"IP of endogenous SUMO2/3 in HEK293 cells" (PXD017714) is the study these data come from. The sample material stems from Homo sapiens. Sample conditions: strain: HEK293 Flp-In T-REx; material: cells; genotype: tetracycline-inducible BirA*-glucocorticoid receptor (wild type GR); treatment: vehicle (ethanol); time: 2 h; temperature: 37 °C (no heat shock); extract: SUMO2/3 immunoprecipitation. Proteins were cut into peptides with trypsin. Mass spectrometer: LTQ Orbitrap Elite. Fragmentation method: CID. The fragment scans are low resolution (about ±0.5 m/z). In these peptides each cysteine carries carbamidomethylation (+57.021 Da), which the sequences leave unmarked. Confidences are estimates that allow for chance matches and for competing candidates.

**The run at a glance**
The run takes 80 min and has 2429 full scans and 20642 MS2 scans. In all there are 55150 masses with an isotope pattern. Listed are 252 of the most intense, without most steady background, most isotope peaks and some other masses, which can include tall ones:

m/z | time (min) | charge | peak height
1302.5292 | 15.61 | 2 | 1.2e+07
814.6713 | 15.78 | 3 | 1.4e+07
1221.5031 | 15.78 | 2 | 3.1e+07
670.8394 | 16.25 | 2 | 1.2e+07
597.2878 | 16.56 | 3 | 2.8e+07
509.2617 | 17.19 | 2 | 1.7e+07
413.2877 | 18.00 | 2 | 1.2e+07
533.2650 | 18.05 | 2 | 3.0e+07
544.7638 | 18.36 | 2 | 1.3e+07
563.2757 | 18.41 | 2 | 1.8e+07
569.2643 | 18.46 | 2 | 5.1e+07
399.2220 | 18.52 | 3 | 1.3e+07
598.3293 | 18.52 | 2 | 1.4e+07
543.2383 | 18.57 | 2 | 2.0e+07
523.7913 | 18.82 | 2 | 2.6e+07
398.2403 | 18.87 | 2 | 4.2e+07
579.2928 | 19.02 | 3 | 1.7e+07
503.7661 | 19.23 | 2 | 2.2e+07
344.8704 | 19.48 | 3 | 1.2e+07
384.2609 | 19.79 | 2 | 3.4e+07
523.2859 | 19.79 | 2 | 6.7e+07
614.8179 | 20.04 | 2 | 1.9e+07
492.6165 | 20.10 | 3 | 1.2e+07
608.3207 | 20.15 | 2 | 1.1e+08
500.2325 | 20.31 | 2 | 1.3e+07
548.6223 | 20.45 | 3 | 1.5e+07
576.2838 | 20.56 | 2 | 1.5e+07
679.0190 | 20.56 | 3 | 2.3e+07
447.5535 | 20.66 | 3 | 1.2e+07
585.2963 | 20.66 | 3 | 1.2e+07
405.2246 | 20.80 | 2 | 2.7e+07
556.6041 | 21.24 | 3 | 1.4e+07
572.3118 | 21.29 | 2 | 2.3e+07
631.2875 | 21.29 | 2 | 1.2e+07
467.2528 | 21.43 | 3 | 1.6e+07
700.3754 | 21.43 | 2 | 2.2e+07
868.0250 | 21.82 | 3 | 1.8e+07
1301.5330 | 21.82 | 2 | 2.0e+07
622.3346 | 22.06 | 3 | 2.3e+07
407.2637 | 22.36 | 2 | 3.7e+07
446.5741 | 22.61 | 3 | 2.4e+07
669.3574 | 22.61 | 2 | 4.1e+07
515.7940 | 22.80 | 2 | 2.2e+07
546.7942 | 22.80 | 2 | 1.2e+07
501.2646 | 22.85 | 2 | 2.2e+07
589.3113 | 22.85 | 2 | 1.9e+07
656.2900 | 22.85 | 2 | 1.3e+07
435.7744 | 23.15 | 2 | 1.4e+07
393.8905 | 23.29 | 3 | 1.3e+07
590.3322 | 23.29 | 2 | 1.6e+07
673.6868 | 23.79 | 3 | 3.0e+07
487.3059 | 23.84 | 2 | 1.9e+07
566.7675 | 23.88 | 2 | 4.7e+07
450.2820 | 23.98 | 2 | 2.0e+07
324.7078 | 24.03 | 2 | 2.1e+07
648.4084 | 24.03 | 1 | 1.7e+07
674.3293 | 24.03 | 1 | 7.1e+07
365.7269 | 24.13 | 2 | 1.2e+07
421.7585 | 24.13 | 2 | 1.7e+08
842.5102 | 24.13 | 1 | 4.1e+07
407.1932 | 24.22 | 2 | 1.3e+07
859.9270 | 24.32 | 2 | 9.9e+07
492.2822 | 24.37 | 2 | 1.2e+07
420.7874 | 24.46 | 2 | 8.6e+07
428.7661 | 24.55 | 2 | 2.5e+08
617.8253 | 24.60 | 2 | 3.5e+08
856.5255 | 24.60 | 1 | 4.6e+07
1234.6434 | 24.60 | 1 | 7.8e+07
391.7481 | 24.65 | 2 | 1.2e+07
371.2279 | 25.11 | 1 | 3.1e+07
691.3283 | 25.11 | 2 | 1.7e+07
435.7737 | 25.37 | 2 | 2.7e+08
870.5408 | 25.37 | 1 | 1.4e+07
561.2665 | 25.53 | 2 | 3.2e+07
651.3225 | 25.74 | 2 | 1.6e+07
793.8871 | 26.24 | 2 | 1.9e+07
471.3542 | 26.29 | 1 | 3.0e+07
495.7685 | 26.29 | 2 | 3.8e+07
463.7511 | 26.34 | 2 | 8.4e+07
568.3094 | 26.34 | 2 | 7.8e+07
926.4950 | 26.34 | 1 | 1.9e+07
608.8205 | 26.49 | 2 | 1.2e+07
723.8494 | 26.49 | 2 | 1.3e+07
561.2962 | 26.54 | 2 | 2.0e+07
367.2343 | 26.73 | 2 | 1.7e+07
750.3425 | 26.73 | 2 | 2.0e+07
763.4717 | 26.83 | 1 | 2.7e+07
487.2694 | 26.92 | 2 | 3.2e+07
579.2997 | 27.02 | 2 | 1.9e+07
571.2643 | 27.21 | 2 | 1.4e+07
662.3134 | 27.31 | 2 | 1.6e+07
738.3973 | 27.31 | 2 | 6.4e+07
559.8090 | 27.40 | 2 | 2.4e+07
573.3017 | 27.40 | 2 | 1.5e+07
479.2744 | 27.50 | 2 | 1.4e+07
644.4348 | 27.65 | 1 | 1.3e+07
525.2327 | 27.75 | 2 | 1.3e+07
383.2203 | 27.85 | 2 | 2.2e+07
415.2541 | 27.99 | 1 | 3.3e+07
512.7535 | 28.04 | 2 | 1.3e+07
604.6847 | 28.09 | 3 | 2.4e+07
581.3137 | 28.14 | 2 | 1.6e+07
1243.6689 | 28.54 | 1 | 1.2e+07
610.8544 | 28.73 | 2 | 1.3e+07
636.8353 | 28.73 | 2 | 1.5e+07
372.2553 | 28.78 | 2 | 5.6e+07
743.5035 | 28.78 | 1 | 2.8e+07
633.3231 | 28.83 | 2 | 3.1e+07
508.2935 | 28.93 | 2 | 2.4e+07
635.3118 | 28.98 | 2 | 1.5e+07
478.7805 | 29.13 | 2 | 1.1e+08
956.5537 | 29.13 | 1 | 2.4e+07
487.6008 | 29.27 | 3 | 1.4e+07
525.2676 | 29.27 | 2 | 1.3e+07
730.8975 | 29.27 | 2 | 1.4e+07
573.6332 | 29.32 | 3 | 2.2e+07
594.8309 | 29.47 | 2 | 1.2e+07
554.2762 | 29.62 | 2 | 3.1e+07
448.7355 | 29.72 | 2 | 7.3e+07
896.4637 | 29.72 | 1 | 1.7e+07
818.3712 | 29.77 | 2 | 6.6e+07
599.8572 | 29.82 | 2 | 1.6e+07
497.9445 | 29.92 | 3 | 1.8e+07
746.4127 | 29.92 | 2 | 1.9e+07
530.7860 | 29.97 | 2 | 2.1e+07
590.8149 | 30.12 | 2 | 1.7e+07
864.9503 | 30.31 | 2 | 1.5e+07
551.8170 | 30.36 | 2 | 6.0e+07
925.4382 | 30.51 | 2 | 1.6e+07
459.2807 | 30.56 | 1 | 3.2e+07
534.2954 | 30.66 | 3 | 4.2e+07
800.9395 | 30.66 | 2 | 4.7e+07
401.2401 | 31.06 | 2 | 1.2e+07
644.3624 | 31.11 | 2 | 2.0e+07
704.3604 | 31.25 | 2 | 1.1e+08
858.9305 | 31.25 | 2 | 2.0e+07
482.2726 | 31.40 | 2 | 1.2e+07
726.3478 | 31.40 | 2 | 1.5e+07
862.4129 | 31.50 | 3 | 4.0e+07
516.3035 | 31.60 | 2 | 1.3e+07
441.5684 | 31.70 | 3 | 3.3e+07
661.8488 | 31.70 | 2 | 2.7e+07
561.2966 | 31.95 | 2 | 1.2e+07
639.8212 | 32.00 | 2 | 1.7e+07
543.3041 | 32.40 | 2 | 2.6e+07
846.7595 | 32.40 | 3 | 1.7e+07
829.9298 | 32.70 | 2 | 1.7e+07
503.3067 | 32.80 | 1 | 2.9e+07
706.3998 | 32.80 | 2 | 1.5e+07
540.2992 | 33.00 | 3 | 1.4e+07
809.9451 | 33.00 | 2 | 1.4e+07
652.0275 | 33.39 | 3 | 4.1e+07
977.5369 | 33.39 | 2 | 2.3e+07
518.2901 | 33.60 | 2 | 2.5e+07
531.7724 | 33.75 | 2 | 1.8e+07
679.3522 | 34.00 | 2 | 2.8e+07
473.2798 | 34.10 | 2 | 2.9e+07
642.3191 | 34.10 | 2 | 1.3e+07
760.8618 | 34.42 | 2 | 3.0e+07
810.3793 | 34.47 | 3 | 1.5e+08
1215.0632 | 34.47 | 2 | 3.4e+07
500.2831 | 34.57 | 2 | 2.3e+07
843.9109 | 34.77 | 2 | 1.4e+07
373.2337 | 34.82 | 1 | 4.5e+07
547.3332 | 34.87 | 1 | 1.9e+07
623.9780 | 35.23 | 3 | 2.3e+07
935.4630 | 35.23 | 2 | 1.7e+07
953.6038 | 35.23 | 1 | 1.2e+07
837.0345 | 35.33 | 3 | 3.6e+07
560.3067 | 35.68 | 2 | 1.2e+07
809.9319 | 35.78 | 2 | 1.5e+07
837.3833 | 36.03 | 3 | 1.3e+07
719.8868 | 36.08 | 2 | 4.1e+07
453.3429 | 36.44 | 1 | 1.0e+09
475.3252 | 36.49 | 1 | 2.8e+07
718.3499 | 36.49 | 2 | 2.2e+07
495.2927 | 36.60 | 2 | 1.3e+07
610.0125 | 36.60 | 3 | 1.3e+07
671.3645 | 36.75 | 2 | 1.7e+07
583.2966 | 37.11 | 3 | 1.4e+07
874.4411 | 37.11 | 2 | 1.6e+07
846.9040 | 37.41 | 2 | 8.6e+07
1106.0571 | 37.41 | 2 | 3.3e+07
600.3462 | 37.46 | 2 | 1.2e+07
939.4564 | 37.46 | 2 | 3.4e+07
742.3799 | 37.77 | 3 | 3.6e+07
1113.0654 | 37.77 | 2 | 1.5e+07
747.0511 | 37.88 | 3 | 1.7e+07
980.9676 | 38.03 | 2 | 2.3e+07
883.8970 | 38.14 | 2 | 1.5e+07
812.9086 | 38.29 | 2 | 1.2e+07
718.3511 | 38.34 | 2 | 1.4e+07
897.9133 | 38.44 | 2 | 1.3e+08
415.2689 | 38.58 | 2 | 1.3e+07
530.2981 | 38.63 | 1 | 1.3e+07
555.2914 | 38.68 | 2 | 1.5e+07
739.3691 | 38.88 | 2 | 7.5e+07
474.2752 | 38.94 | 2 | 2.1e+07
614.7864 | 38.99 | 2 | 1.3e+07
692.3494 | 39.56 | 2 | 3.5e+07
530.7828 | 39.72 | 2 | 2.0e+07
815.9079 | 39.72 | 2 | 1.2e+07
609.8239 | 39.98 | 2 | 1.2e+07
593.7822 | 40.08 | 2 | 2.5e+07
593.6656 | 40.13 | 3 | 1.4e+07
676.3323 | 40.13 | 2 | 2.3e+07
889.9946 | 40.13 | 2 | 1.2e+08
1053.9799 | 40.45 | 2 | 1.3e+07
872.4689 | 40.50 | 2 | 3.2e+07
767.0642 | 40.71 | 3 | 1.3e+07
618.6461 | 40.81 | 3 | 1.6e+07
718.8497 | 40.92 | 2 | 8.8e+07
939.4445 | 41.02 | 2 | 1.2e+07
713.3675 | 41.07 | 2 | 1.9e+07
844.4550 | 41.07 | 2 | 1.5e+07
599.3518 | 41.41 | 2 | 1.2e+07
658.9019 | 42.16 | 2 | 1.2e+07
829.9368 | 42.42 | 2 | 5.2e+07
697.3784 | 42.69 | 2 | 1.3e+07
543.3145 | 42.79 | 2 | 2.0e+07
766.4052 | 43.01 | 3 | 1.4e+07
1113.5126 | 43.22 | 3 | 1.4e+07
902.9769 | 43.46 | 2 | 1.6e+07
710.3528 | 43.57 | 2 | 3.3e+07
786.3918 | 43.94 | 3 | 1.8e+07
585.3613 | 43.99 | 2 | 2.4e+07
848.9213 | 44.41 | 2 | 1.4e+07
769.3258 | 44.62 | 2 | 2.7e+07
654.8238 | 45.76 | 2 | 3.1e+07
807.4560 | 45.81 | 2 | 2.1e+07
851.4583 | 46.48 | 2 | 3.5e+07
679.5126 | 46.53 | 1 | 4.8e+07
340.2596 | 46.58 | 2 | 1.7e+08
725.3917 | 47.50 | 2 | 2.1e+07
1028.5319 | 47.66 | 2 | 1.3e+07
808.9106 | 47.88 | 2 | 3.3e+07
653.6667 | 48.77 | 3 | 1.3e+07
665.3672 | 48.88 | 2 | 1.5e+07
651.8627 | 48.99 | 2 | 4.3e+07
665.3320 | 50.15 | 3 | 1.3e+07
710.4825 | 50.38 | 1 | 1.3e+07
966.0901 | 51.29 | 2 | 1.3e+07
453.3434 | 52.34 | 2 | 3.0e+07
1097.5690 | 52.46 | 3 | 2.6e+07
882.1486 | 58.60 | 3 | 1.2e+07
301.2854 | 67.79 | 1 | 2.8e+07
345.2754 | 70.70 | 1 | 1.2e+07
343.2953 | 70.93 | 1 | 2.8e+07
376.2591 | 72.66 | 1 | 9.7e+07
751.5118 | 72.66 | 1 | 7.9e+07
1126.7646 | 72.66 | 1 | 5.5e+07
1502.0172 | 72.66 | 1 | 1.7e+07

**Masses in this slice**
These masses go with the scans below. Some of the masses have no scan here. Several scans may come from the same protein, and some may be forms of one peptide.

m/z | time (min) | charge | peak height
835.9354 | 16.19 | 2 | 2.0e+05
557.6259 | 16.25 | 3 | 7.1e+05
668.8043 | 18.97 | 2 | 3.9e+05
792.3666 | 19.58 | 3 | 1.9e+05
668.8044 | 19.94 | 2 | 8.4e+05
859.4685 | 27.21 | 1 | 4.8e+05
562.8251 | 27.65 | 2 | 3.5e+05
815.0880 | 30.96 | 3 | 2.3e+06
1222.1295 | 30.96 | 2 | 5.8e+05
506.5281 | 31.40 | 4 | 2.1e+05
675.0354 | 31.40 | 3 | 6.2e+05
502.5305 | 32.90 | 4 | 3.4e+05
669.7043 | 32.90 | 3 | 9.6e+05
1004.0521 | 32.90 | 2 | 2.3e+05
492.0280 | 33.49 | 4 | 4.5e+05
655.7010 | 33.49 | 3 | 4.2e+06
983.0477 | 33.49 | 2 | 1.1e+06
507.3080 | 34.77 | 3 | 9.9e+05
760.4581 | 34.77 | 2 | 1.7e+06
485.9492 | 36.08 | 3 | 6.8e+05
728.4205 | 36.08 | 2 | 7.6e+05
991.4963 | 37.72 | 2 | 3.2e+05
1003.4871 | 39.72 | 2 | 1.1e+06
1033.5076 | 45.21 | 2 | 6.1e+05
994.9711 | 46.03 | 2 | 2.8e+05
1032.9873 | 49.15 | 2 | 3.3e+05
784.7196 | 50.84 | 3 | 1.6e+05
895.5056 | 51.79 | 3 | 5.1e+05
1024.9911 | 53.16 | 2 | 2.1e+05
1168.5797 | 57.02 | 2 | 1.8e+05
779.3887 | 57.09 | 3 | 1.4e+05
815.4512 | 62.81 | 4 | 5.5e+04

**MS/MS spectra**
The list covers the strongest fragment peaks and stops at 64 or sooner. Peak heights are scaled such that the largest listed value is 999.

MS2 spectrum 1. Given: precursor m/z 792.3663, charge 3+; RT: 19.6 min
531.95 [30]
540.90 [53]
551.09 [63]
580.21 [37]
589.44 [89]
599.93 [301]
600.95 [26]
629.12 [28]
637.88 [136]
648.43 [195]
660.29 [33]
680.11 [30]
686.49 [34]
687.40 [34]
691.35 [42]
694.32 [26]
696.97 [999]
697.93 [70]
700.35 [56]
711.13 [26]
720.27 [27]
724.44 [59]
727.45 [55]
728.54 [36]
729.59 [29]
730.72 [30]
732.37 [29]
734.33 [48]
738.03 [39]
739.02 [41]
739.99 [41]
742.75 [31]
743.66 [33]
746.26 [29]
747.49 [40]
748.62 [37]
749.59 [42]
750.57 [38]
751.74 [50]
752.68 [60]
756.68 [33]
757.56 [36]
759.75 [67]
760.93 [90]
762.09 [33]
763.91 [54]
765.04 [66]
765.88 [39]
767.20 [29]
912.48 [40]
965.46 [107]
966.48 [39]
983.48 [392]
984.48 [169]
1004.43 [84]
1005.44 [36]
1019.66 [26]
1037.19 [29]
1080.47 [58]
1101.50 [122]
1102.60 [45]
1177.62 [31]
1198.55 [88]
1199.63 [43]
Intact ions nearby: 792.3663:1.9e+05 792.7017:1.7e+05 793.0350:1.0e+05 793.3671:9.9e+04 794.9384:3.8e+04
Rank 1: ESSPPREEAPPPPPPTEDSCAK (high, 90%)
Fragment assignments: 696.97 is y13++; 983.48 is b9; 599.93 is y11++; 648.43 is y12++; 984.48 is b9 13C; 637.88 is b12++; 1101.50 is y10; 965.46 is b9-H2O; 589.44 is b11++; 1198.55 is y11; 1004.43 is y9; 1080.47 is b10; 1102.60 is y10 13C; 1199.63 is y11 13C; 912.48 is b8; 580.21 is y5; 1005.44 is y9 13C; 1177.62 is b11; 732.37 is y14++

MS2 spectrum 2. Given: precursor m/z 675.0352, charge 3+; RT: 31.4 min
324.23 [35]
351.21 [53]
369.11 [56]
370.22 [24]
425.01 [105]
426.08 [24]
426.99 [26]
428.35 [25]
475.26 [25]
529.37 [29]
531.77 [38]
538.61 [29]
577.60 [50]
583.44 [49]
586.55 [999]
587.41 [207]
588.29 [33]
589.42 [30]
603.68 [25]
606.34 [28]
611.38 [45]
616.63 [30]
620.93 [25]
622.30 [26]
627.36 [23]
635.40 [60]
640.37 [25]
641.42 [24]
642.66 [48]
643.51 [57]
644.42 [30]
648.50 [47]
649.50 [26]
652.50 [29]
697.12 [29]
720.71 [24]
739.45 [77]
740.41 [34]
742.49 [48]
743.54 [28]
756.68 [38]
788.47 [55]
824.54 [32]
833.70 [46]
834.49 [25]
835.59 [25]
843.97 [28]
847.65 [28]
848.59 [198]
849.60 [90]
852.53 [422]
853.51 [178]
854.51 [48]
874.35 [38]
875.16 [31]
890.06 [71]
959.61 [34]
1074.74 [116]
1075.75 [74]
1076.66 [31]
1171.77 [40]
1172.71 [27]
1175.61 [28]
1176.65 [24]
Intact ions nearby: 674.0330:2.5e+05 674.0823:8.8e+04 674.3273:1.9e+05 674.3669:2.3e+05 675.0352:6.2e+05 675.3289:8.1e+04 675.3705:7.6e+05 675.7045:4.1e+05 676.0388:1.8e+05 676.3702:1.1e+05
Rank 1: M[+15.9949]QHVVQLPPEPVQVLHR (very high, 99%)
Fragment assignments: 586.55 is y10++; 852.53 is b7; 848.59 is y7; 853.51 is b7 13C; 1074.74 is y9; 425.01 is y7++; 849.60 is y7 13C; 739.45 is b6; 1075.75 is y9 13C; 635.40 is y5-NH3; 611.38 is b5; 1171.77 is y10; 756.68 is y13++; 740.41 is b6 13C; 652.50 is y5; 1175.61 is b10; 1172.71 is y10 13C; 1176.65 is b10 13C

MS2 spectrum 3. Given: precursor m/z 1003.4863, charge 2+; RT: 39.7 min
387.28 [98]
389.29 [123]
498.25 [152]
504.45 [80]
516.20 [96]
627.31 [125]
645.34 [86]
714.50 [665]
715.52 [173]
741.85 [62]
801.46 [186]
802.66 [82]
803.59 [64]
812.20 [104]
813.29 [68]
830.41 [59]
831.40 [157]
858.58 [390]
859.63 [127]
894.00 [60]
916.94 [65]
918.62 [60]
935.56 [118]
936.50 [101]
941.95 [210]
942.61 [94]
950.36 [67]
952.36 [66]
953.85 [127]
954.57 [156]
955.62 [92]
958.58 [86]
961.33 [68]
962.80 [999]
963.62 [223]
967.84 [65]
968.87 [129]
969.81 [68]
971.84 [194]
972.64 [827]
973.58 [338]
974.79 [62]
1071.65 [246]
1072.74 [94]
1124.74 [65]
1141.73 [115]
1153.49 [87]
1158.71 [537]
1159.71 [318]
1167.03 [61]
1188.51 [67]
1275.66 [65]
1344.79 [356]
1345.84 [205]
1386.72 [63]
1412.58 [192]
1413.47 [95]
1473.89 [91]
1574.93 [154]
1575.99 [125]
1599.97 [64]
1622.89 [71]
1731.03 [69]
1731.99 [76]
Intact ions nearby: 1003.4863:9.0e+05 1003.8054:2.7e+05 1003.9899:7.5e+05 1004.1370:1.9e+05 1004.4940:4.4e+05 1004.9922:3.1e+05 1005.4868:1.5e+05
Rank 1: QM[+15.9949]GVTEWSVNGSPIDTLR (very high, 99%)
Fragment assignments: 972.64 is y9; 714.50 is y6; 1158.71 is y11; 858.58 is y8; 1344.79 is y12; 973.58 is y9 13C; 1159.71 is y11 13C; 1071.65 is y10; 1345.84 is y12 13C; 801.46 is y7; 715.52 is y6 13C; 831.40 is b7-NH3; 954.57 is y9-H2O; 1574.93 is y14; 859.63 is y8 13C; 1575.99 is y14 13C; 389.29 is y3; 935.56 is b8; 1141.73 is y11-NH3; 516.20 is b5-NH3; 1072.74 is y10 13C; 1473.89 is y13; 645.34 is b6-NH3; 802.66 is y7 13C; 504.45 is y4; 1731.99 is y16 13C; 1731.03 is y16; 1188.51 is b11-NH3; 1275.66 is b12-NH3; 918.62 is b8-NH3; 830.41 is b7-H2O

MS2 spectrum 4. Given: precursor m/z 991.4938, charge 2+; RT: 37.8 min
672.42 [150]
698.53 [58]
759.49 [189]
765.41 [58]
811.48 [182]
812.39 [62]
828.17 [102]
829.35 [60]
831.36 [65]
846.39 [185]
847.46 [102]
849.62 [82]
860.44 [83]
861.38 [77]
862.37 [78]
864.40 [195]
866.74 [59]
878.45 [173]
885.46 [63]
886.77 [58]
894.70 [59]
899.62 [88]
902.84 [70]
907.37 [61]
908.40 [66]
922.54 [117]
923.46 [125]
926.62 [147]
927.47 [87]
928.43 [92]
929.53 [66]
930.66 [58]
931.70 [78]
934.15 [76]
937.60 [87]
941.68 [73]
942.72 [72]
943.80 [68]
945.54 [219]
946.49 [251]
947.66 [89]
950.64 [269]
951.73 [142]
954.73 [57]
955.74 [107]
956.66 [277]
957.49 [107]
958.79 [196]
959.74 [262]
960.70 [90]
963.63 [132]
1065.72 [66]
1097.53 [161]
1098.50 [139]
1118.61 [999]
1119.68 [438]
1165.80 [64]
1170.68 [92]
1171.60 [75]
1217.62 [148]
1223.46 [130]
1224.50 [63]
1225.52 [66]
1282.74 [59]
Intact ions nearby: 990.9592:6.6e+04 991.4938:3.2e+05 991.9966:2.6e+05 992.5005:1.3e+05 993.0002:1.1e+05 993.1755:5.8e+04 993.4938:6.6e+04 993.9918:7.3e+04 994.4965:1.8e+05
Rank 1: SLSM[+15.9949]DSQVPVYSPSIDLK (high, 90%)
Fragment assignments: 1118.61 is y10; 1119.68 is y10 13C; 864.40 is b8; 759.49 is y7; 846.39 is b8-H2O; 672.42 is y6; 1217.62 is y11; 1223.46 is b11; 922.54 is y8; 1224.50 is b11 13C; 765.41 is b7

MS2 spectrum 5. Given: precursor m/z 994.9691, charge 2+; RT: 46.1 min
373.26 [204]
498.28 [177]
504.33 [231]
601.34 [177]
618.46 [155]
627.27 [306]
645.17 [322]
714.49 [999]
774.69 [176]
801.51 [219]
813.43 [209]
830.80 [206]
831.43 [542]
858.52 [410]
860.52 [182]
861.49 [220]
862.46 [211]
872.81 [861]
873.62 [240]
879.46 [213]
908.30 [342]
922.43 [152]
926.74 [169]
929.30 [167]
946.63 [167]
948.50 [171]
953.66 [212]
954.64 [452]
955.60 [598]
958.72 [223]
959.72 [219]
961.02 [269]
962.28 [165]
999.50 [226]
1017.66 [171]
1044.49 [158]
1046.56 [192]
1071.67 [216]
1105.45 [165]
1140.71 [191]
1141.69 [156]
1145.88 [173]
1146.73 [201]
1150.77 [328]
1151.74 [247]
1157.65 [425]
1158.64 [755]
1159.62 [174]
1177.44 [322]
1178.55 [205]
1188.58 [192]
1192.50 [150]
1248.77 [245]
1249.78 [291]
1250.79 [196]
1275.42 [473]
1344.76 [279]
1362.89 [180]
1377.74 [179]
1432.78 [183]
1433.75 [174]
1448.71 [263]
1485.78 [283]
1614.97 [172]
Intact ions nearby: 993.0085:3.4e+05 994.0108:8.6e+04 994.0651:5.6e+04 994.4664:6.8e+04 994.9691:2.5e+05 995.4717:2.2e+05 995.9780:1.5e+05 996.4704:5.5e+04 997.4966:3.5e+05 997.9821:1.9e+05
Compared with scan 3, this peptide measures about 17.03 Da lighter. Shared peaks include that scan's y4, y6, y7, y8, y10, y11 and y12.
Rank 1: [-17.0265]-QM[+15.9949]GVTEWSVNGSPIDTLR (high, 90%)
Fragment assignments: 714.49 is y6; 1158.64 is y11; 831.43 is b7; 858.52 is y8; 645.17 is b6; 627.27 is b6-H2O; 1485.78 is b14; 1344.76 is y12; 504.33 is y4; 999.50 is b9-H2O; 801.51 is y7; 1071.67 is y10; 813.43 is b7-H2O; 1188.58 is b11; 498.28 is b5-H2O; 1159.62 is y11 13C

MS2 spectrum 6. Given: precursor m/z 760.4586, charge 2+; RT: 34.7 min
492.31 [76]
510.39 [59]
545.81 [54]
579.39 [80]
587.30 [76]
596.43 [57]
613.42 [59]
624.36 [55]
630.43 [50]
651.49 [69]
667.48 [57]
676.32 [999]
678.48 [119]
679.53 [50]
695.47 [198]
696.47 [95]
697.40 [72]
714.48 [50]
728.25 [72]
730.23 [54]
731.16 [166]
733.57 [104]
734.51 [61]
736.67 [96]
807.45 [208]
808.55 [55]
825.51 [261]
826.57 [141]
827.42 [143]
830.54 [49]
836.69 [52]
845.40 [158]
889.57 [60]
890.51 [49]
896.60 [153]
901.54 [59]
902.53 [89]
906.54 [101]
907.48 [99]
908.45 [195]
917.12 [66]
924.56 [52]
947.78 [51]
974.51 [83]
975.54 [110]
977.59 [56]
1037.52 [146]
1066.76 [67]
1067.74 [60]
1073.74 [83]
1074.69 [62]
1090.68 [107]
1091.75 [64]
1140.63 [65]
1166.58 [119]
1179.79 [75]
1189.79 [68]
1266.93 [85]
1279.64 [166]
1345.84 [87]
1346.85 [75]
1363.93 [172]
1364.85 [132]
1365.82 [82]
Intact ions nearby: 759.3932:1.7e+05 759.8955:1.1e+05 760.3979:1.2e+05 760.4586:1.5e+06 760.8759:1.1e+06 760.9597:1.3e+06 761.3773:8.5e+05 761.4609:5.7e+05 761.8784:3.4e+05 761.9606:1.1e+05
Rank 1: RPSLGLAPGGLAVVGR (very high, 99%)
Fragment assignments: 825.51 is y9; 695.47 is b7; 1363.93 is y15; 896.60 is y10; 826.57 is y9 13C; 1364.85 is y15 13C; 678.48 is b7-NH3; 1090.68 is b12; 906.54 is b10; 696.47 is b7 13C; 1345.84 is b15; 1266.93 is y14; 1073.74 is b12-NH3; 1179.79 is y13; 1189.79 is b13; 1066.76 is y12; 1091.75 is b12 13C; 1074.69 is b12-NH3 13C; 889.57 is b10-NH3; 667.48 is a7; 624.36 is b6; 679.53 is b7-NH3 13C

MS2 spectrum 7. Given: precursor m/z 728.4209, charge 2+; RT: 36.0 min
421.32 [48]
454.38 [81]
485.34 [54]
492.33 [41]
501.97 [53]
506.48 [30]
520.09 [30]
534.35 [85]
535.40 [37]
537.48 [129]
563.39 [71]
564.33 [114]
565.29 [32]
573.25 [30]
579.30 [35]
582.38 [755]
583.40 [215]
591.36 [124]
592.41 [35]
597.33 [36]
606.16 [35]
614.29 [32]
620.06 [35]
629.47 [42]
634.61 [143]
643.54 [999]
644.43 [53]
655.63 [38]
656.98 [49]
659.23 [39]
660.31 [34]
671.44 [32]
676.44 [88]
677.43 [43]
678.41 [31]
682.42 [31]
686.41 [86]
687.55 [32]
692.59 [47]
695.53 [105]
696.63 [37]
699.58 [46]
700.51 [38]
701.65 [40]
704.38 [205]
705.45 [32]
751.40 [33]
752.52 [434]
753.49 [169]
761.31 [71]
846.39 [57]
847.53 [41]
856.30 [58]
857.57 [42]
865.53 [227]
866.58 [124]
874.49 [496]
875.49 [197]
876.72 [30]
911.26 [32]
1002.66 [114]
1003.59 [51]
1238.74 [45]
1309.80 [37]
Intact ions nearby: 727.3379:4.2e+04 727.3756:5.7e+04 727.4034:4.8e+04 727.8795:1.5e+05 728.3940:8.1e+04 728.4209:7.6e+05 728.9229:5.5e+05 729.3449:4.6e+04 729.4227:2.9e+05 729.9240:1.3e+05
Rank 1: GLPDAHLGLPPGLAK (very high, 99%)
Fragment assignments: 643.54 is y13++; 582.38 is y6; 874.49 is b9; 752.52 is y8; 865.53 is y9; 583.40 is y6 13C; 704.38 is b7; 875.49 is b9 13C; 753.49 is y8 13C; 634.61 is y13-H2O++; 537.48 is y11++; 591.36 is b6; 866.58 is y9 13C; 564.33 is y6-H2O; 1002.66 is y10; 695.53 is y7; 676.44 is a7; 686.41 is b7-H2O; 454.38 is b5; 485.34 is y5; 501.97 is y10++; 1003.59 is y10 13C; 1238.74 is b13; 696.63 is y7 13C; 1309.80 is b14; 592.41 is b6 13C; 687.55 is b7-H2O 13C; 705.45 is b7 13C; 573.25 is b6-H2O

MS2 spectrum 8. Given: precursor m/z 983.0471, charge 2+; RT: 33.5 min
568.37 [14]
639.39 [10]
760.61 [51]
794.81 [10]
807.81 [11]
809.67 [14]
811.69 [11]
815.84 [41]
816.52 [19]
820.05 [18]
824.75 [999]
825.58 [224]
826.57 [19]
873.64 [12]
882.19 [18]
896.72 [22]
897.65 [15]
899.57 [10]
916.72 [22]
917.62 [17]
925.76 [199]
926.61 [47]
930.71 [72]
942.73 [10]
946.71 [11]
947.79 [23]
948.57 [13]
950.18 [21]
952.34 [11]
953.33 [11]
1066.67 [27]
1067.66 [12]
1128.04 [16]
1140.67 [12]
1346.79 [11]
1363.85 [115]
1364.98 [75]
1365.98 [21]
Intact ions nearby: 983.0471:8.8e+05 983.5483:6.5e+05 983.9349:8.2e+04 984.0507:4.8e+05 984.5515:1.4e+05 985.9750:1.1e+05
Relative to scan 6, this peptide measures about 445.18 Da heavier. Shared peaks include scan 6's y10, y12 and y15.
Rank 1: DSDKRPSLGLAPGGLAVVGR (high, 90%)
Fragment assignments: 824.75 is y17++; 925.76 is y19++; 1363.85 is y15; 1364.98 is y15 13C; 760.61 is y16++; 1066.67 is y12; 896.72 is y10; 916.72 is y19-H2O++; 897.65 is y10 13C; 1067.66 is y12 13C

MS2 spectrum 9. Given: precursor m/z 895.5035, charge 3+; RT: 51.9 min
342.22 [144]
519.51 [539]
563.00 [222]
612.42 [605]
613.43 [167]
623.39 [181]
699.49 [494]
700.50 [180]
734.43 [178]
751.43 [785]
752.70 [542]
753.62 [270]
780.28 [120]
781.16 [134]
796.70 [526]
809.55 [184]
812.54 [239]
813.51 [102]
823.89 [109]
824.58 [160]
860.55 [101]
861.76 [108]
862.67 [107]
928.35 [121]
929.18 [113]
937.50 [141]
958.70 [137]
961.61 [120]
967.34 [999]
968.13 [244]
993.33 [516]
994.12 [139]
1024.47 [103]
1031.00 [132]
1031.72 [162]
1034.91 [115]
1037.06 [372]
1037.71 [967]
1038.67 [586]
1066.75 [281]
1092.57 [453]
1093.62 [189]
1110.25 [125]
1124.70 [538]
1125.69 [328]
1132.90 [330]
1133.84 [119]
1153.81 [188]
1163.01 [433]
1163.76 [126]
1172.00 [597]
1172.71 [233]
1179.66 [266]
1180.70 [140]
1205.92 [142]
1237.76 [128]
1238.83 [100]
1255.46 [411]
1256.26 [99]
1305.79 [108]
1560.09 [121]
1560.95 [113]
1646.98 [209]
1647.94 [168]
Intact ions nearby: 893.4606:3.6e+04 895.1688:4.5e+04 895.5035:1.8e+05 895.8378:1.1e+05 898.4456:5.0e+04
Rank 1: NQVPALQPIMSPGLLSPQLSPQLVR picked at isotope +1 (high, 85%); or anything else (very low, 15%)
Fragment assignments: 967.34 is y18++; 1037.71 is y9; 751.43 is b7; 612.42 is y5; 1172.00 is y22++; 1038.67 is y9 13C; 752.70 is y14++; 519.51 is y9++; 1124.70 is y10; 796.70 is y15++; 993.33 is b19++; 699.49 is y6; 1092.57 is b10; 1255.46 is b24++; 1037.06 is b20++; 1125.69 is y10 13C; 1179.66 is b11; 812.54 is y7; 563.00 is y10++; 1646.98 is b16; 1093.62 is b10 13C; 623.39 is b6; 700.50 is y6 13C; 734.43 is b7-NH3; 1647.94 is b16 13C; 613.43 is y5 13C; 342.22 is b3; 1205.92 is b23++; 1180.70 is b11 13C; 1031.00 is y19++; 1237.76 is y11; 961.61 is b9; 823.89 is b16++; 813.51 is y7 13C; 1238.83 is y11 13C

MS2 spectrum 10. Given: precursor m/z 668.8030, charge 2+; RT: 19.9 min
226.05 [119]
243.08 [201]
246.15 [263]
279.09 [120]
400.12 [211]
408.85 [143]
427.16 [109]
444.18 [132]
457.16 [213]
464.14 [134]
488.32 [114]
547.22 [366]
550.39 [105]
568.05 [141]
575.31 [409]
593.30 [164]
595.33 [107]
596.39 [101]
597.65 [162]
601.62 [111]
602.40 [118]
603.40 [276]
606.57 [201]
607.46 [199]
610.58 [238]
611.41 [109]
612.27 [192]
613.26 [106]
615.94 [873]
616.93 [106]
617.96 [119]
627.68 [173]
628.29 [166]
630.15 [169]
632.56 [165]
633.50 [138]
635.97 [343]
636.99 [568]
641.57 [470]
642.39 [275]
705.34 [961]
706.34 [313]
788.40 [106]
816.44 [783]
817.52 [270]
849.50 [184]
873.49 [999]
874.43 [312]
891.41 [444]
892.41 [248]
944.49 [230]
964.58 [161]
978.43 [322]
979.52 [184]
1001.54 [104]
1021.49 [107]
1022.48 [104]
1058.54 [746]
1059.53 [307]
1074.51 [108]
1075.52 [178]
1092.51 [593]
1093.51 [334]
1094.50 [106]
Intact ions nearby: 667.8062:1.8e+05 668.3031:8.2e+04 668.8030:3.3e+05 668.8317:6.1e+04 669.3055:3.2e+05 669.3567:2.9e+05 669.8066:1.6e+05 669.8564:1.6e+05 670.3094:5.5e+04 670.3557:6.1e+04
Rank 1: M[+15.9949]MGGAGPGSSLEAR (low, 50%); or MM[+15.9949]GGAGPGSSLEAR (low, 50%)
Fragment assignments (best match): 873.49 is y9; 816.44 is y8; 1058.54 is y12; 575.31 is y5; 874.43 is y9 13C; 1059.53 is y12 13C; 817.52 is y8 13C; 246.15 is y2; 944.49 is y10; 408.85 is y8++; 464.14 is b5; 279.09 is b2; 488.32 is y4; 595.33 is y13++; 1001.54 is y11

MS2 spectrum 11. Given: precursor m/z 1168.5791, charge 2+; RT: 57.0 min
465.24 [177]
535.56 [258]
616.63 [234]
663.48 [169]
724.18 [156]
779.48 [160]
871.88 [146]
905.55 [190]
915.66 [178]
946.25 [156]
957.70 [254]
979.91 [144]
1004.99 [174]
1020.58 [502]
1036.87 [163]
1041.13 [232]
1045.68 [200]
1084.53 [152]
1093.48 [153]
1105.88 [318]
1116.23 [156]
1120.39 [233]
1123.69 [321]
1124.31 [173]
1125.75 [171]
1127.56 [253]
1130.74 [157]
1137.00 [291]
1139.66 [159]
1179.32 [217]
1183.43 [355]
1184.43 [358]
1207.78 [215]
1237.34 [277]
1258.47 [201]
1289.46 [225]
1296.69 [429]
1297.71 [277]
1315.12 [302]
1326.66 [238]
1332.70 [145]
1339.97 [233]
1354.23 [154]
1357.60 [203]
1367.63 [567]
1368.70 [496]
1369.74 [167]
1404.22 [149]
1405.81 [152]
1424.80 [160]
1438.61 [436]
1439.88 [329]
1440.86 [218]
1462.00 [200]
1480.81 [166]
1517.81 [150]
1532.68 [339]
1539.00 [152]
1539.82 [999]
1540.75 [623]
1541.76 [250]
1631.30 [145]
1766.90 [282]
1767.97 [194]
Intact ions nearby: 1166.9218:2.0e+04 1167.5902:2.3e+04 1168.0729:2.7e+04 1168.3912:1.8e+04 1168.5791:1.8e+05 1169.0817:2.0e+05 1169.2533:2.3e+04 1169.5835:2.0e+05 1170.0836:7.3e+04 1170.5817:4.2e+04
Rank 1: VDGANINITAAIYDEIQQEMK (very high, 99%)
Fragment assignments: 1539.82 is y13; 1540.75 is y13 13C; 1367.63 is y11; 1020.58 is y8; 1368.70 is y11 13C; 1438.61 is y12; 1296.69 is y10; 1183.43 is y9; 1766.90 is y15; 1297.71 is y10 13C; 1767.97 is y15 13C; 905.55 is y7; 663.48 is y5; 779.48 is b8-H2O

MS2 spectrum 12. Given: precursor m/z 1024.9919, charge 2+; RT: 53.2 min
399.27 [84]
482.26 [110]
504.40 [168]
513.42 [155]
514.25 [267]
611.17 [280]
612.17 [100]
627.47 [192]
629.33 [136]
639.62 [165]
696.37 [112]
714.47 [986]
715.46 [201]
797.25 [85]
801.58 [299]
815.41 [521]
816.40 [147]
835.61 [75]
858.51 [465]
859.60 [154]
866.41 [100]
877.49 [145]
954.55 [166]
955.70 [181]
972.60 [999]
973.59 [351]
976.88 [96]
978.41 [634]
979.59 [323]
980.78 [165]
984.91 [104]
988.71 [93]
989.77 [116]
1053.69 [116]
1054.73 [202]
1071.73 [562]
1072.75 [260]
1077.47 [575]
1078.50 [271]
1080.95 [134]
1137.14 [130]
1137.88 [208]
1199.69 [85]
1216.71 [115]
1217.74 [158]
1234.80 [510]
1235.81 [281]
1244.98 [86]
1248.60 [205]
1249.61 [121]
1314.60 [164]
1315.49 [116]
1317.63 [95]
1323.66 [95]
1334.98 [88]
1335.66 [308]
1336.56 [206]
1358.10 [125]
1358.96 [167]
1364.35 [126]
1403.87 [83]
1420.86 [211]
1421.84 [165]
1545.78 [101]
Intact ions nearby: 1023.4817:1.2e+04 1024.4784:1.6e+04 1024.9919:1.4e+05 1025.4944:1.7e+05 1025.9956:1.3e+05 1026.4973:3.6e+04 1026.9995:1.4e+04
Rank 1: [-17.0265]-QMGVTEWYVNGSPIDTLR (very high, 99%)
Fragment assignments: 972.60 is y9; 714.47 is y6; 978.41 is b8; 1077.47 is b9; 1071.73 is y10; 815.41 is b7; 1234.80 is y11; 858.51 is y8; 973.59 is y9 13C; 979.59 is b8 13C; 1335.66 is b12; 801.58 is y7; 1235.81 is y11 13C; 1078.50 is b9 13C; 1072.75 is y10 13C; 1420.86 is y12; 1336.56 is b12 13C; 1248.60 is b11; 715.46 is y6 13C; 504.40 is y4; 954.55 is y9-H2O; 1421.84 is y12 13C; 859.60 is y8 13C; 816.40 is b7 13C; 629.33 is b6; 1249.61 is b11 13C; 1053.69 is y10-H2O; 1216.71 is y11-H2O; 482.26 is b5-H2O; 1545.78 is b14; 1317.63 is b12-H2O; 399.27 is b4

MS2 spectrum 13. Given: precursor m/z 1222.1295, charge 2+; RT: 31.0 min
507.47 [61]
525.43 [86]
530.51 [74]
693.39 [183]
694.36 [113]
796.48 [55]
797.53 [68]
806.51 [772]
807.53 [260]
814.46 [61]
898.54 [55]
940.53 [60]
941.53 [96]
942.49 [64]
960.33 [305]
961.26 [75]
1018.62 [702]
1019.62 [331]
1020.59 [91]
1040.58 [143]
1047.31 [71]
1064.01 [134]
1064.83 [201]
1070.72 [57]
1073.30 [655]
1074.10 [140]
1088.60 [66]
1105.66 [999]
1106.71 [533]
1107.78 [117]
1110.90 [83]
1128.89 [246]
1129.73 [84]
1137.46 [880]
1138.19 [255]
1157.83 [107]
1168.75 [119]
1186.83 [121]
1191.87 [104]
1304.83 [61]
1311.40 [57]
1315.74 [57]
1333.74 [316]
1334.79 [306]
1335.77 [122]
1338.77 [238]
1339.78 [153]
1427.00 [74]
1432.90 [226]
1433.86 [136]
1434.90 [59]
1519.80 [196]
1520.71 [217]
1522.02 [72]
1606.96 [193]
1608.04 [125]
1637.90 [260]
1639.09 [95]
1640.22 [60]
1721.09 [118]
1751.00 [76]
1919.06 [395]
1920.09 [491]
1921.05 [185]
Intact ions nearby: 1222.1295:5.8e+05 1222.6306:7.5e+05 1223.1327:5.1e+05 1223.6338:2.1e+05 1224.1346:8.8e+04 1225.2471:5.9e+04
Rank 1: AVKPEPTNSSVEVSPDIYQQVR (very high, 99%)
Fragment assignments: 1105.66 is y9; 1137.46 is y20++; 806.51 is y6; 1018.62 is y8; 1073.30 is y19++; 1106.71 is y9 13C; 1920.09 is y17 13C; 1919.06 is y17; 1019.62 is y8 13C; 1333.74 is y11; 1334.79 is y11 13C; 960.33 is y17++; 1637.90 is b16; 807.53 is y6 13C; 1338.77 is b13; 1432.90 is y12; 1520.71 is y13 13C; 1519.80 is y13; 1606.96 is y14; 693.39 is y5; 1339.78 is b13 13C; 1433.86 is y12 13C; 1608.04 is y14 13C; 1186.83 is y21++; 1721.09 is y15; 1639.09 is b16 13C; 525.43 is b5; 1751.00 is b17; 530.51 is y4; 1088.60 is y9-NH3; 507.47 is b5-H2O; 1315.74 is y11-H2O

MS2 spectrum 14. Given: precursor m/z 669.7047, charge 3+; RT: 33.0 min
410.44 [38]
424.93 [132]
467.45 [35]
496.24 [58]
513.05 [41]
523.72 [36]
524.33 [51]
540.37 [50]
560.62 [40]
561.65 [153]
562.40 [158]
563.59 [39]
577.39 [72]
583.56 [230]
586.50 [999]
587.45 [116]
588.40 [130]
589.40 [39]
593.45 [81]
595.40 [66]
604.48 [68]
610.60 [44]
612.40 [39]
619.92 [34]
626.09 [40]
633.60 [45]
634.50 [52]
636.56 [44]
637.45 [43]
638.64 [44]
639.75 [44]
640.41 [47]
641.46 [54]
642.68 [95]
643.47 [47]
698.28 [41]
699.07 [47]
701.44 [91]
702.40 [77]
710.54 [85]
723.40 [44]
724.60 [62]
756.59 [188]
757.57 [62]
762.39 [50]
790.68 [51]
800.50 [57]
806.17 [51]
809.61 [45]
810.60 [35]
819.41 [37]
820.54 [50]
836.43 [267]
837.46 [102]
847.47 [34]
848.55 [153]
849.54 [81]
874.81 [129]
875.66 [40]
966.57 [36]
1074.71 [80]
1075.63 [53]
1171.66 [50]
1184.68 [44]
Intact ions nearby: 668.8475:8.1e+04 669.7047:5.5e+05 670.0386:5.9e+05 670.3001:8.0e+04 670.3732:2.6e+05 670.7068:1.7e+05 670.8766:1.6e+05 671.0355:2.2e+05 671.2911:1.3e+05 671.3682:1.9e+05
Relative to scan 2, the neutral mass is about 15.99 Da lighter. The peaks in common include scan 2's y7, y7++, y9, y10, y10++ and y13++. Shifted by that mass: that scan's b5 to 595.40, b6 to 723.40, b7 to 836.43.
Rank 1: MQHVVQLPPEPVQVLHR (very high, 99%)
Fragment assignments: 586.50 is y10++; 836.43 is b7; 583.56 is y15+++; 756.59 is y13++; 848.55 is y7; 424.93 is y7++; 874.81 is y15++; 837.46 is b7 13C; 642.68 is y11++; 849.54 is y7 13C; 1074.71 is y9; 595.40 is b5; 496.24 is b4; 1075.63 is y9 13C; 806.17 is y14++; 524.33 is y4; 1171.66 is y10; 723.40 is b6; 819.41 is b7-NH3; 467.45 is b8++

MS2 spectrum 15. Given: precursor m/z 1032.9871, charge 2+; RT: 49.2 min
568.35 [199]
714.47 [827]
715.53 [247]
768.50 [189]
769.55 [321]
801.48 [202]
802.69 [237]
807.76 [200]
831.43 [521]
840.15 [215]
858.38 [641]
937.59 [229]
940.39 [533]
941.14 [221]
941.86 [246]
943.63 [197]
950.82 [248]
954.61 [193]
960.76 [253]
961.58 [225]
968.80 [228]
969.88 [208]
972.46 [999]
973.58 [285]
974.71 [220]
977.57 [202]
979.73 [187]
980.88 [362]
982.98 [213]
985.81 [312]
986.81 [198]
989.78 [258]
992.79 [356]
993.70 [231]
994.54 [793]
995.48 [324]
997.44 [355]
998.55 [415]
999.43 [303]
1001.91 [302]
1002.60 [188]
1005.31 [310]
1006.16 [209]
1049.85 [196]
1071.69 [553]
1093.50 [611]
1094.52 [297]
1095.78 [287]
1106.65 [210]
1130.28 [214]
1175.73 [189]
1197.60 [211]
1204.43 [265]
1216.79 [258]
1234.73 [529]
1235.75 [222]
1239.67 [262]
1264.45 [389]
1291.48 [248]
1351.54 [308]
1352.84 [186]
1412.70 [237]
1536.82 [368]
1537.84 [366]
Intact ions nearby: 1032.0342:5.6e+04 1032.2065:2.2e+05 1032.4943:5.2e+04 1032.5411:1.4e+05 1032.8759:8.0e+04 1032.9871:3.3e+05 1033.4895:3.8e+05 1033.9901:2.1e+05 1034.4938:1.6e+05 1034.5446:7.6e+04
Relative to scan 12, this peptide measures about 15.99 Da heavier. The peaks in common include scan 12's y6, y7, y8, y9, y10 and y11. Shifted by that mass: that scan's b7 to 831.43, b8 to 994.54, b9 to 1093.50, b11 to 1264.45, b12 to 1351.54.
Rank 1: [-17.0265]-QM[+15.9949]GVTEWYVNGSPIDTLR (high, 90%)
Fragment assignments: 972.46 is y9; 714.47 is y6; 994.54 is b8; 858.38 is y8; 1093.50 is b9; 1071.69 is y10; 1234.73 is y11; 831.43 is b7; 1264.45 is b11; 995.48 is b8 13C; 1351.54 is b12; 1094.52 is b9 13C; 973.58 is y9 13C; 715.53 is y6 13C; 1235.75 is y11 13C; 801.48 is y7; 977.57 is y17++ or b8-NH3; 954.61 is y9-H2O

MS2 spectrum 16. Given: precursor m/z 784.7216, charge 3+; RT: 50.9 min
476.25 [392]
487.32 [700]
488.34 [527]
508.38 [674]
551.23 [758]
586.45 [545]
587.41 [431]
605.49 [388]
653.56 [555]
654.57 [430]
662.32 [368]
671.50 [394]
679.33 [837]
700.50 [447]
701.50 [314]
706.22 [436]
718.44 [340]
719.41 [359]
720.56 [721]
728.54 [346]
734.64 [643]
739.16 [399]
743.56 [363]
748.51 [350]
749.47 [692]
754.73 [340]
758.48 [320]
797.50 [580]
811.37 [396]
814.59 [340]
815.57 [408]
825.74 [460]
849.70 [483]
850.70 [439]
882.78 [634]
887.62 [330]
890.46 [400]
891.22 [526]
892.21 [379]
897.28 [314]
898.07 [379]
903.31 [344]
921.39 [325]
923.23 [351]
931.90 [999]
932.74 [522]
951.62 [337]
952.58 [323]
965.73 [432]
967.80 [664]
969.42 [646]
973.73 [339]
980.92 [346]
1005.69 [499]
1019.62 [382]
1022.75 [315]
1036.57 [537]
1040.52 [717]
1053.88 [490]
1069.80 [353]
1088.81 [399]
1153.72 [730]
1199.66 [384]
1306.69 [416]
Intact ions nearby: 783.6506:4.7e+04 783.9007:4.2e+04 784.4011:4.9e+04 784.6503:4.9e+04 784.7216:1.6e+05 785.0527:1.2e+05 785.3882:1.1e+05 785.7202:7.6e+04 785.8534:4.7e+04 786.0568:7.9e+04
Relative to scan 11, this peptide measures about 16.00 Da heavier. Moved by the same mass: that scan's y5 to 679.33, y7 to 921.39, y8 to 1036.57, y9 to 1199.66.
Rank 1: VDGANINITAAIYDEIQQEM[+15.9949]K (very high, 99%)
Fragment assignments: 679.33 is y5; 551.23 is y4; 1153.72 is b12; 1040.52 is b11; 969.42 is b10; 797.50 is b8; 1036.57 is y8; 1005.69 is y17++; 965.73 is b18++; 1199.66 is y9; 1069.80 is y19++; 921.39 is y7

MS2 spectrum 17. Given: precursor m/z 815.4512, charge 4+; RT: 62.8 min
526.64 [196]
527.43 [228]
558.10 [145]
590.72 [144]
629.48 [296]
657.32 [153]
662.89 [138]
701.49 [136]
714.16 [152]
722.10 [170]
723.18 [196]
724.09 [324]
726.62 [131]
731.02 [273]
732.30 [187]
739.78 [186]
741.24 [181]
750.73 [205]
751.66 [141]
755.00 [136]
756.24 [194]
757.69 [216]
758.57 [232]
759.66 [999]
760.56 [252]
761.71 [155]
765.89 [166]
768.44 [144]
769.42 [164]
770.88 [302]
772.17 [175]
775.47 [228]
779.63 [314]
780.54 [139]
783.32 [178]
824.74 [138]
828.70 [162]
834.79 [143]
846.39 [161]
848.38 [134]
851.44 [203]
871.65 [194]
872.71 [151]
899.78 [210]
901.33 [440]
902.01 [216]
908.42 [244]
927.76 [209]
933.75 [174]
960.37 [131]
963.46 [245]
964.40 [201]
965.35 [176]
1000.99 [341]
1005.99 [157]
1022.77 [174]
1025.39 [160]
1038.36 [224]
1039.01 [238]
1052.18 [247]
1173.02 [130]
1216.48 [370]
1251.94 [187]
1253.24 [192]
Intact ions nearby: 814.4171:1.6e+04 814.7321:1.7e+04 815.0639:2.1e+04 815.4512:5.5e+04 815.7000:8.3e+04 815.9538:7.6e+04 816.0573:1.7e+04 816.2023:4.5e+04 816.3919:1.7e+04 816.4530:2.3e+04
Rank 1: KDVLFSQLVETALLALGYSHSSAAQAQGIIK (very high, 99%)
Fragment assignments: 759.66 is y15++; 901.33 is b26+++; 1216.48 is b23++; 779.63 is b14++; 629.48 is y6; 908.42 is y18++; 757.69 is y7; 899.78 is y9; 723.18 is b13++; 871.65 is b16++; 1251.94 is b24++; 828.70 is y8; 1025.39 is b19++

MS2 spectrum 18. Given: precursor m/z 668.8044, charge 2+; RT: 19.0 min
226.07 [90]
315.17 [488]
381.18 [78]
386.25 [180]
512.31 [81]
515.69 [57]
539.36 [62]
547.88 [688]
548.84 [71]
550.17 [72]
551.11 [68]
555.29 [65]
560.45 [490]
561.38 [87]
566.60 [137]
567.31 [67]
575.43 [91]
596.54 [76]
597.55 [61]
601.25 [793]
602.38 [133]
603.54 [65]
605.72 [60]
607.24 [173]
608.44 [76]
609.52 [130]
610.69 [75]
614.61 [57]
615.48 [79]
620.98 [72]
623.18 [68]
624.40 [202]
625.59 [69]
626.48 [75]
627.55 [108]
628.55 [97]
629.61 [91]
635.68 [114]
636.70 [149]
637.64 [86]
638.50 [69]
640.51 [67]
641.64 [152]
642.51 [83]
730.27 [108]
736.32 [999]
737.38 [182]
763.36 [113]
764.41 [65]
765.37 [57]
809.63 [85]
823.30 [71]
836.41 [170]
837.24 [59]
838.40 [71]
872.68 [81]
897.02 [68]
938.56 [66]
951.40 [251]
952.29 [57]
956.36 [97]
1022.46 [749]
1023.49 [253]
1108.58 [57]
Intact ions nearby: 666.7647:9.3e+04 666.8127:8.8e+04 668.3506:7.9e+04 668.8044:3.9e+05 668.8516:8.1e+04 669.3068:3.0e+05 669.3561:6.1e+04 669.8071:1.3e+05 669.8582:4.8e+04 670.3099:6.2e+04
Rank 1: ADPPPEESQAPQA (very high, 99%)
Fragment assignments: 736.32 is b7; 601.25 is y6; 1022.46 is b10; 315.17 is y3; 1023.49 is b10 13C; 951.40 is b9; 737.38 is b7 13C; 386.25 is y4; 607.24 is b6; 602.38 is y6 13C; 730.27 is y7; 956.36 is y9; 381.18 is b4; 823.30 is b8; 938.56 is y9-H2O; 952.29 is b9 13C

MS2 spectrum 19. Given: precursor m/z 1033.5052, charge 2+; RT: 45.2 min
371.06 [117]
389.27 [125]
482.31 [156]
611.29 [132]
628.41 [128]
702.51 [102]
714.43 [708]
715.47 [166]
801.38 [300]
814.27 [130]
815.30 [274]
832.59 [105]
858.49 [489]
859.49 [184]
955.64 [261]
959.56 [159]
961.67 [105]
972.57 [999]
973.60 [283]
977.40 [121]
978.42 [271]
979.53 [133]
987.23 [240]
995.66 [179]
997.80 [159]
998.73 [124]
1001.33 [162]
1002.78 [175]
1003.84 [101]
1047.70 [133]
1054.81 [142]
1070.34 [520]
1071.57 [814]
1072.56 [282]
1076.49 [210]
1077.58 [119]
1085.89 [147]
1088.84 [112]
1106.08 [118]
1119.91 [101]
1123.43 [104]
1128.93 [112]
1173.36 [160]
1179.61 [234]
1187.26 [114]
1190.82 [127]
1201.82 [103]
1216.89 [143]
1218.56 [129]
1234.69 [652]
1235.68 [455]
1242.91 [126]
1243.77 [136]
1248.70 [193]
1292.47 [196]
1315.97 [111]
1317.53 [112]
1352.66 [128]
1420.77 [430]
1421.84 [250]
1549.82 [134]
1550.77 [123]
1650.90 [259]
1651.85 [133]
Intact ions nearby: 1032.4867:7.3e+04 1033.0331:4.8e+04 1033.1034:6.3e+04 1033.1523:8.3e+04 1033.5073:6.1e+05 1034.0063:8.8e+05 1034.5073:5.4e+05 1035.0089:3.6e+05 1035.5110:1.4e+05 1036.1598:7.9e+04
Compared with scan 12, this peptide measures about 17.03 Da heavier. The peaks in common include that scan's y6, y7, y8, y9, y10, y11 and y12. Moved by the same mass: that scan's b12 to 1352.66.
Rank 1: QMGVTEWYVNGSPIDTLR (very high, 99%)
Fragment assignments: 972.57 is y9; 1071.57 is y10; 714.43 is y6; 1234.69 is y11; 858.49 is y8; 1235.68 is y11 13C; 1420.77 is y12; 801.38 is y7; 973.60 is y9 13C; 1072.56 is y10 13C; 815.30 is b7-NH3; 978.42 is b8-NH3; 1650.90 is y14; 1421.84 is y12 13C; 1076.49 is b9-H2O; 859.49 is y8 13C; 715.47 is y6 13C; 1549.82 is y13; 979.53 is b8-NH3 13C; 1651.85 is y14 13C; 1352.66 is b12; 628.41 is b6-H2O; 389.27 is y3; 1550.77 is y13 13C; 977.40 is b8-H2O; 1077.58 is b9-H2O 13C

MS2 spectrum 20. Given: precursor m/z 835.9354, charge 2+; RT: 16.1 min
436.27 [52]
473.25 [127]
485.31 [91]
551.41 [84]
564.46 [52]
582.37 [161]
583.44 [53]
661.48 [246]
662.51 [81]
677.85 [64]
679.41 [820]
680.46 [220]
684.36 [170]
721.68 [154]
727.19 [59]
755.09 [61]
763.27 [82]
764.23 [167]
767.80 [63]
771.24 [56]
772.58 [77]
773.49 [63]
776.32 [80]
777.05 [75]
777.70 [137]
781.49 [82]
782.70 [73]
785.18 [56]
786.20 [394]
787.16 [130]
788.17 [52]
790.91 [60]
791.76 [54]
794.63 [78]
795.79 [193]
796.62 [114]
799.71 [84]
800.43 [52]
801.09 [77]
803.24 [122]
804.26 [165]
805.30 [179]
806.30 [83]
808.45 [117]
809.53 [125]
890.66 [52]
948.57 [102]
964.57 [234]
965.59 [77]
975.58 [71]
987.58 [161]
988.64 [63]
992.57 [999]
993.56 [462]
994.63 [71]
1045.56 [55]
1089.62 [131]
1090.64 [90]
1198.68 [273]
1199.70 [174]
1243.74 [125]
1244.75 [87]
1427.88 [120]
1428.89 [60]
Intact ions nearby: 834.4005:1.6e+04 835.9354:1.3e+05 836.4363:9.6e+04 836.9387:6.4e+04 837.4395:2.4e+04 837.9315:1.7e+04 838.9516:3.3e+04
Rank 1: TQSRPGGPPNPPGPSPK (very high, 99%)
Fragment assignments: 992.57 is b10; 679.41 is y7; 993.56 is b10 13C; 1198.68 is y13; 661.48 is y7-H2O; 964.57 is a10; 680.46 is y7 13C; 1199.70 is y13 13C; 684.36 is b7; 582.37 is y6; 987.58 is y10; 721.68 is y15++; 1089.62 is b11; 473.25 is b4; 1243.74 is b13; 1427.88 is b15; 485.31 is y5; 1090.64 is b11 13C; 1244.75 is b13 13C; 551.41 is y12++; 781.49 is b8; 662.51 is y7-H2O 13C; 975.58 is b10-NH3; 677.85 is y14++; 988.64 is y10 13C; 1428.89 is b15 13C; 583.44 is y6 13C; 890.66 is y9; 564.46 is y6-H2O

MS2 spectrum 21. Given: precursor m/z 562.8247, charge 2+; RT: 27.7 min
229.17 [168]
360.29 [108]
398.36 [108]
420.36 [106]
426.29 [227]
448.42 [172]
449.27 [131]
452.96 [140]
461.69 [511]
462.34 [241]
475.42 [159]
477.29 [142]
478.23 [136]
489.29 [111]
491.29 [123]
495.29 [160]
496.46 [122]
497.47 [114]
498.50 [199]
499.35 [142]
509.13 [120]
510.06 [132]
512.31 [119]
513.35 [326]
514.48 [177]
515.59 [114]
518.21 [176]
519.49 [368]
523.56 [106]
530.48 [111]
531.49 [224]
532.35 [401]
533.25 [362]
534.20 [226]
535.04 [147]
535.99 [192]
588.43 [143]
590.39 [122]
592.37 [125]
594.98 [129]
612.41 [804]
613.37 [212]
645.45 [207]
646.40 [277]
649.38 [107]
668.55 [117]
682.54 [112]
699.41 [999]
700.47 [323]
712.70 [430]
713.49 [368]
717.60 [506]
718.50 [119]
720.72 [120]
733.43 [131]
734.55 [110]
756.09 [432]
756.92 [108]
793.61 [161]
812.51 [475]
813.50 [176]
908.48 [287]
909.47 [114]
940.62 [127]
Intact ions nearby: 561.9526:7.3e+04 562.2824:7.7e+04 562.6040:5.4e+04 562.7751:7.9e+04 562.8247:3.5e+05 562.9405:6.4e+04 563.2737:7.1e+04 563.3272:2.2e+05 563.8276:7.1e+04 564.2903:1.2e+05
Rank 1: SPQLSPQLVR (very high, 99%)
Fragment assignments: 699.41 is y6; 612.41 is y5; 812.51 is y7; 519.49 is y9++; 513.35 is b5; 700.47 is y6 13C; 426.29 is b4; 613.37 is y5 13C; 813.50 is y7 13C; 495.29 is b5-H2O; 940.62 is y8; 592.37 is b6-H2O

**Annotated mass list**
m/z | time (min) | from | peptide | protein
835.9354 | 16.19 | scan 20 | TQSRPGGPPNPPGPSPK | WIZ
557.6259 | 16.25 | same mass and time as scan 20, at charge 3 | TQSRPGGPPNPPGPSPK | WIZ
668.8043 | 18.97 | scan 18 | ADPPPEESQAPQA | WIZ
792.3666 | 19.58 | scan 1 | ESSPPREEAPPPPPPTEDSCAK | SATB2
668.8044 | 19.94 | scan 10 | M[+15.9949]MGGAGPGSSLEAR (site uncertain) | WIZ
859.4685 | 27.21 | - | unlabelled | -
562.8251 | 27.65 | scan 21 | SPQLSPQLVR | SATB2
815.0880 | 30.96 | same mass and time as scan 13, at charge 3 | AVKPEPTNSSVEVSPDIYQQVR | SATB2
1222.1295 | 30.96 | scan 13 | AVKPEPTNSSVEVSPDIYQQVR | SATB2
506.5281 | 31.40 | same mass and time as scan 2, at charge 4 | M[+15.9949]QHVVQLPPEPVQVLHR | SATB2
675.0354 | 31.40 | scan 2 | M[+15.9949]QHVVQLPPEPVQVLHR | SATB2
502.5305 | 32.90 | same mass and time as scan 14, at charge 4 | MQHVVQLPPEPVQVLHR | SATB2
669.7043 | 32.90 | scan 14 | MQHVVQLPPEPVQVLHR | SATB2
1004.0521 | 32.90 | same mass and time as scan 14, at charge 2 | MQHVVQLPPEPVQVLHR | SATB2
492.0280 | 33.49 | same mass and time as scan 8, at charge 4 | DSDKRPSLGLAPGGLAVVGR | WIZ
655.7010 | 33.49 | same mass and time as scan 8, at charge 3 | DSDKRPSLGLAPGGLAVVGR | WIZ
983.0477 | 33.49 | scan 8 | DSDKRPSLGLAPGGLAVVGR | WIZ
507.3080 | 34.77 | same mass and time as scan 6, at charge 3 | RPSLGLAPGGLAVVGR | WIZ
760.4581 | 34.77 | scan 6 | RPSLGLAPGGLAVVGR | WIZ
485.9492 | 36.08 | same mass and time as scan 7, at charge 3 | GLPDAHLGLPPGLAK | WIZ
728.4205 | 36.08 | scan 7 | GLPDAHLGLPPGLAK | WIZ
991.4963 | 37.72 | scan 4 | SLSM[+15.9949]DSQVPVYSPSIDLK | ZBTB21
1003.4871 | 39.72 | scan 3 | QM[+15.9949]GVTEWSVNGSPIDTLR | WIZ
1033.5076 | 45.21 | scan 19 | QMGVTEWYVNGSPIDTLR | WIZ
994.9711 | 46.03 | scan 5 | [-17.0265]-QM[+15.9949]GVTEWSVNGSPIDTLR | WIZ
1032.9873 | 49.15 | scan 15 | [-17.0265]-QM[+15.9949]GVTEWYVNGSPIDTLR | WIZ
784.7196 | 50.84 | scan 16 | VDGANINITAAIYDEIQQEM[+15.9949]K | SATB2
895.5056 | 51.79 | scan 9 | NQVPALQPIMSPGLLSPQLSPQLVR picked at isotope +1 | SATB2
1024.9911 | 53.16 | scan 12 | [-17.0265]-QMGVTEWYVNGSPIDTLR | WIZ
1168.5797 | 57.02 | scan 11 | VDGANINITAAIYDEIQQEMK | SATB2
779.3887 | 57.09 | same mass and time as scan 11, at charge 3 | VDGANINITAAIYDEIQQEMK | SATB2
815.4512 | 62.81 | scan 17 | KDVLFSQLVETALLALGYSHSSAAQAQGIIK | SATB2

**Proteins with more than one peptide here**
- Scans 1, 2, 9, 11, 13, 14, 16, 17 and 21: 7 peptides of DNA-binding protein SATB2 (SATB2, Q9UPW6). These scans cover residues 89-119, 284-308, 348-369, 476-496, 568-584 and 592-613 of its 733 residues.
- Scans 3, 5, 6, 7, 8, 10, 12, 15, 18, 19 and 20: 8 peptides of Protein Wiz (WIZ, O95785). These scans cover residues 919-933, 1068-1085, 1092-1108, 1113-1126, 1252-1269, 1474-1493 and 1631-1643 of its 1651 residues.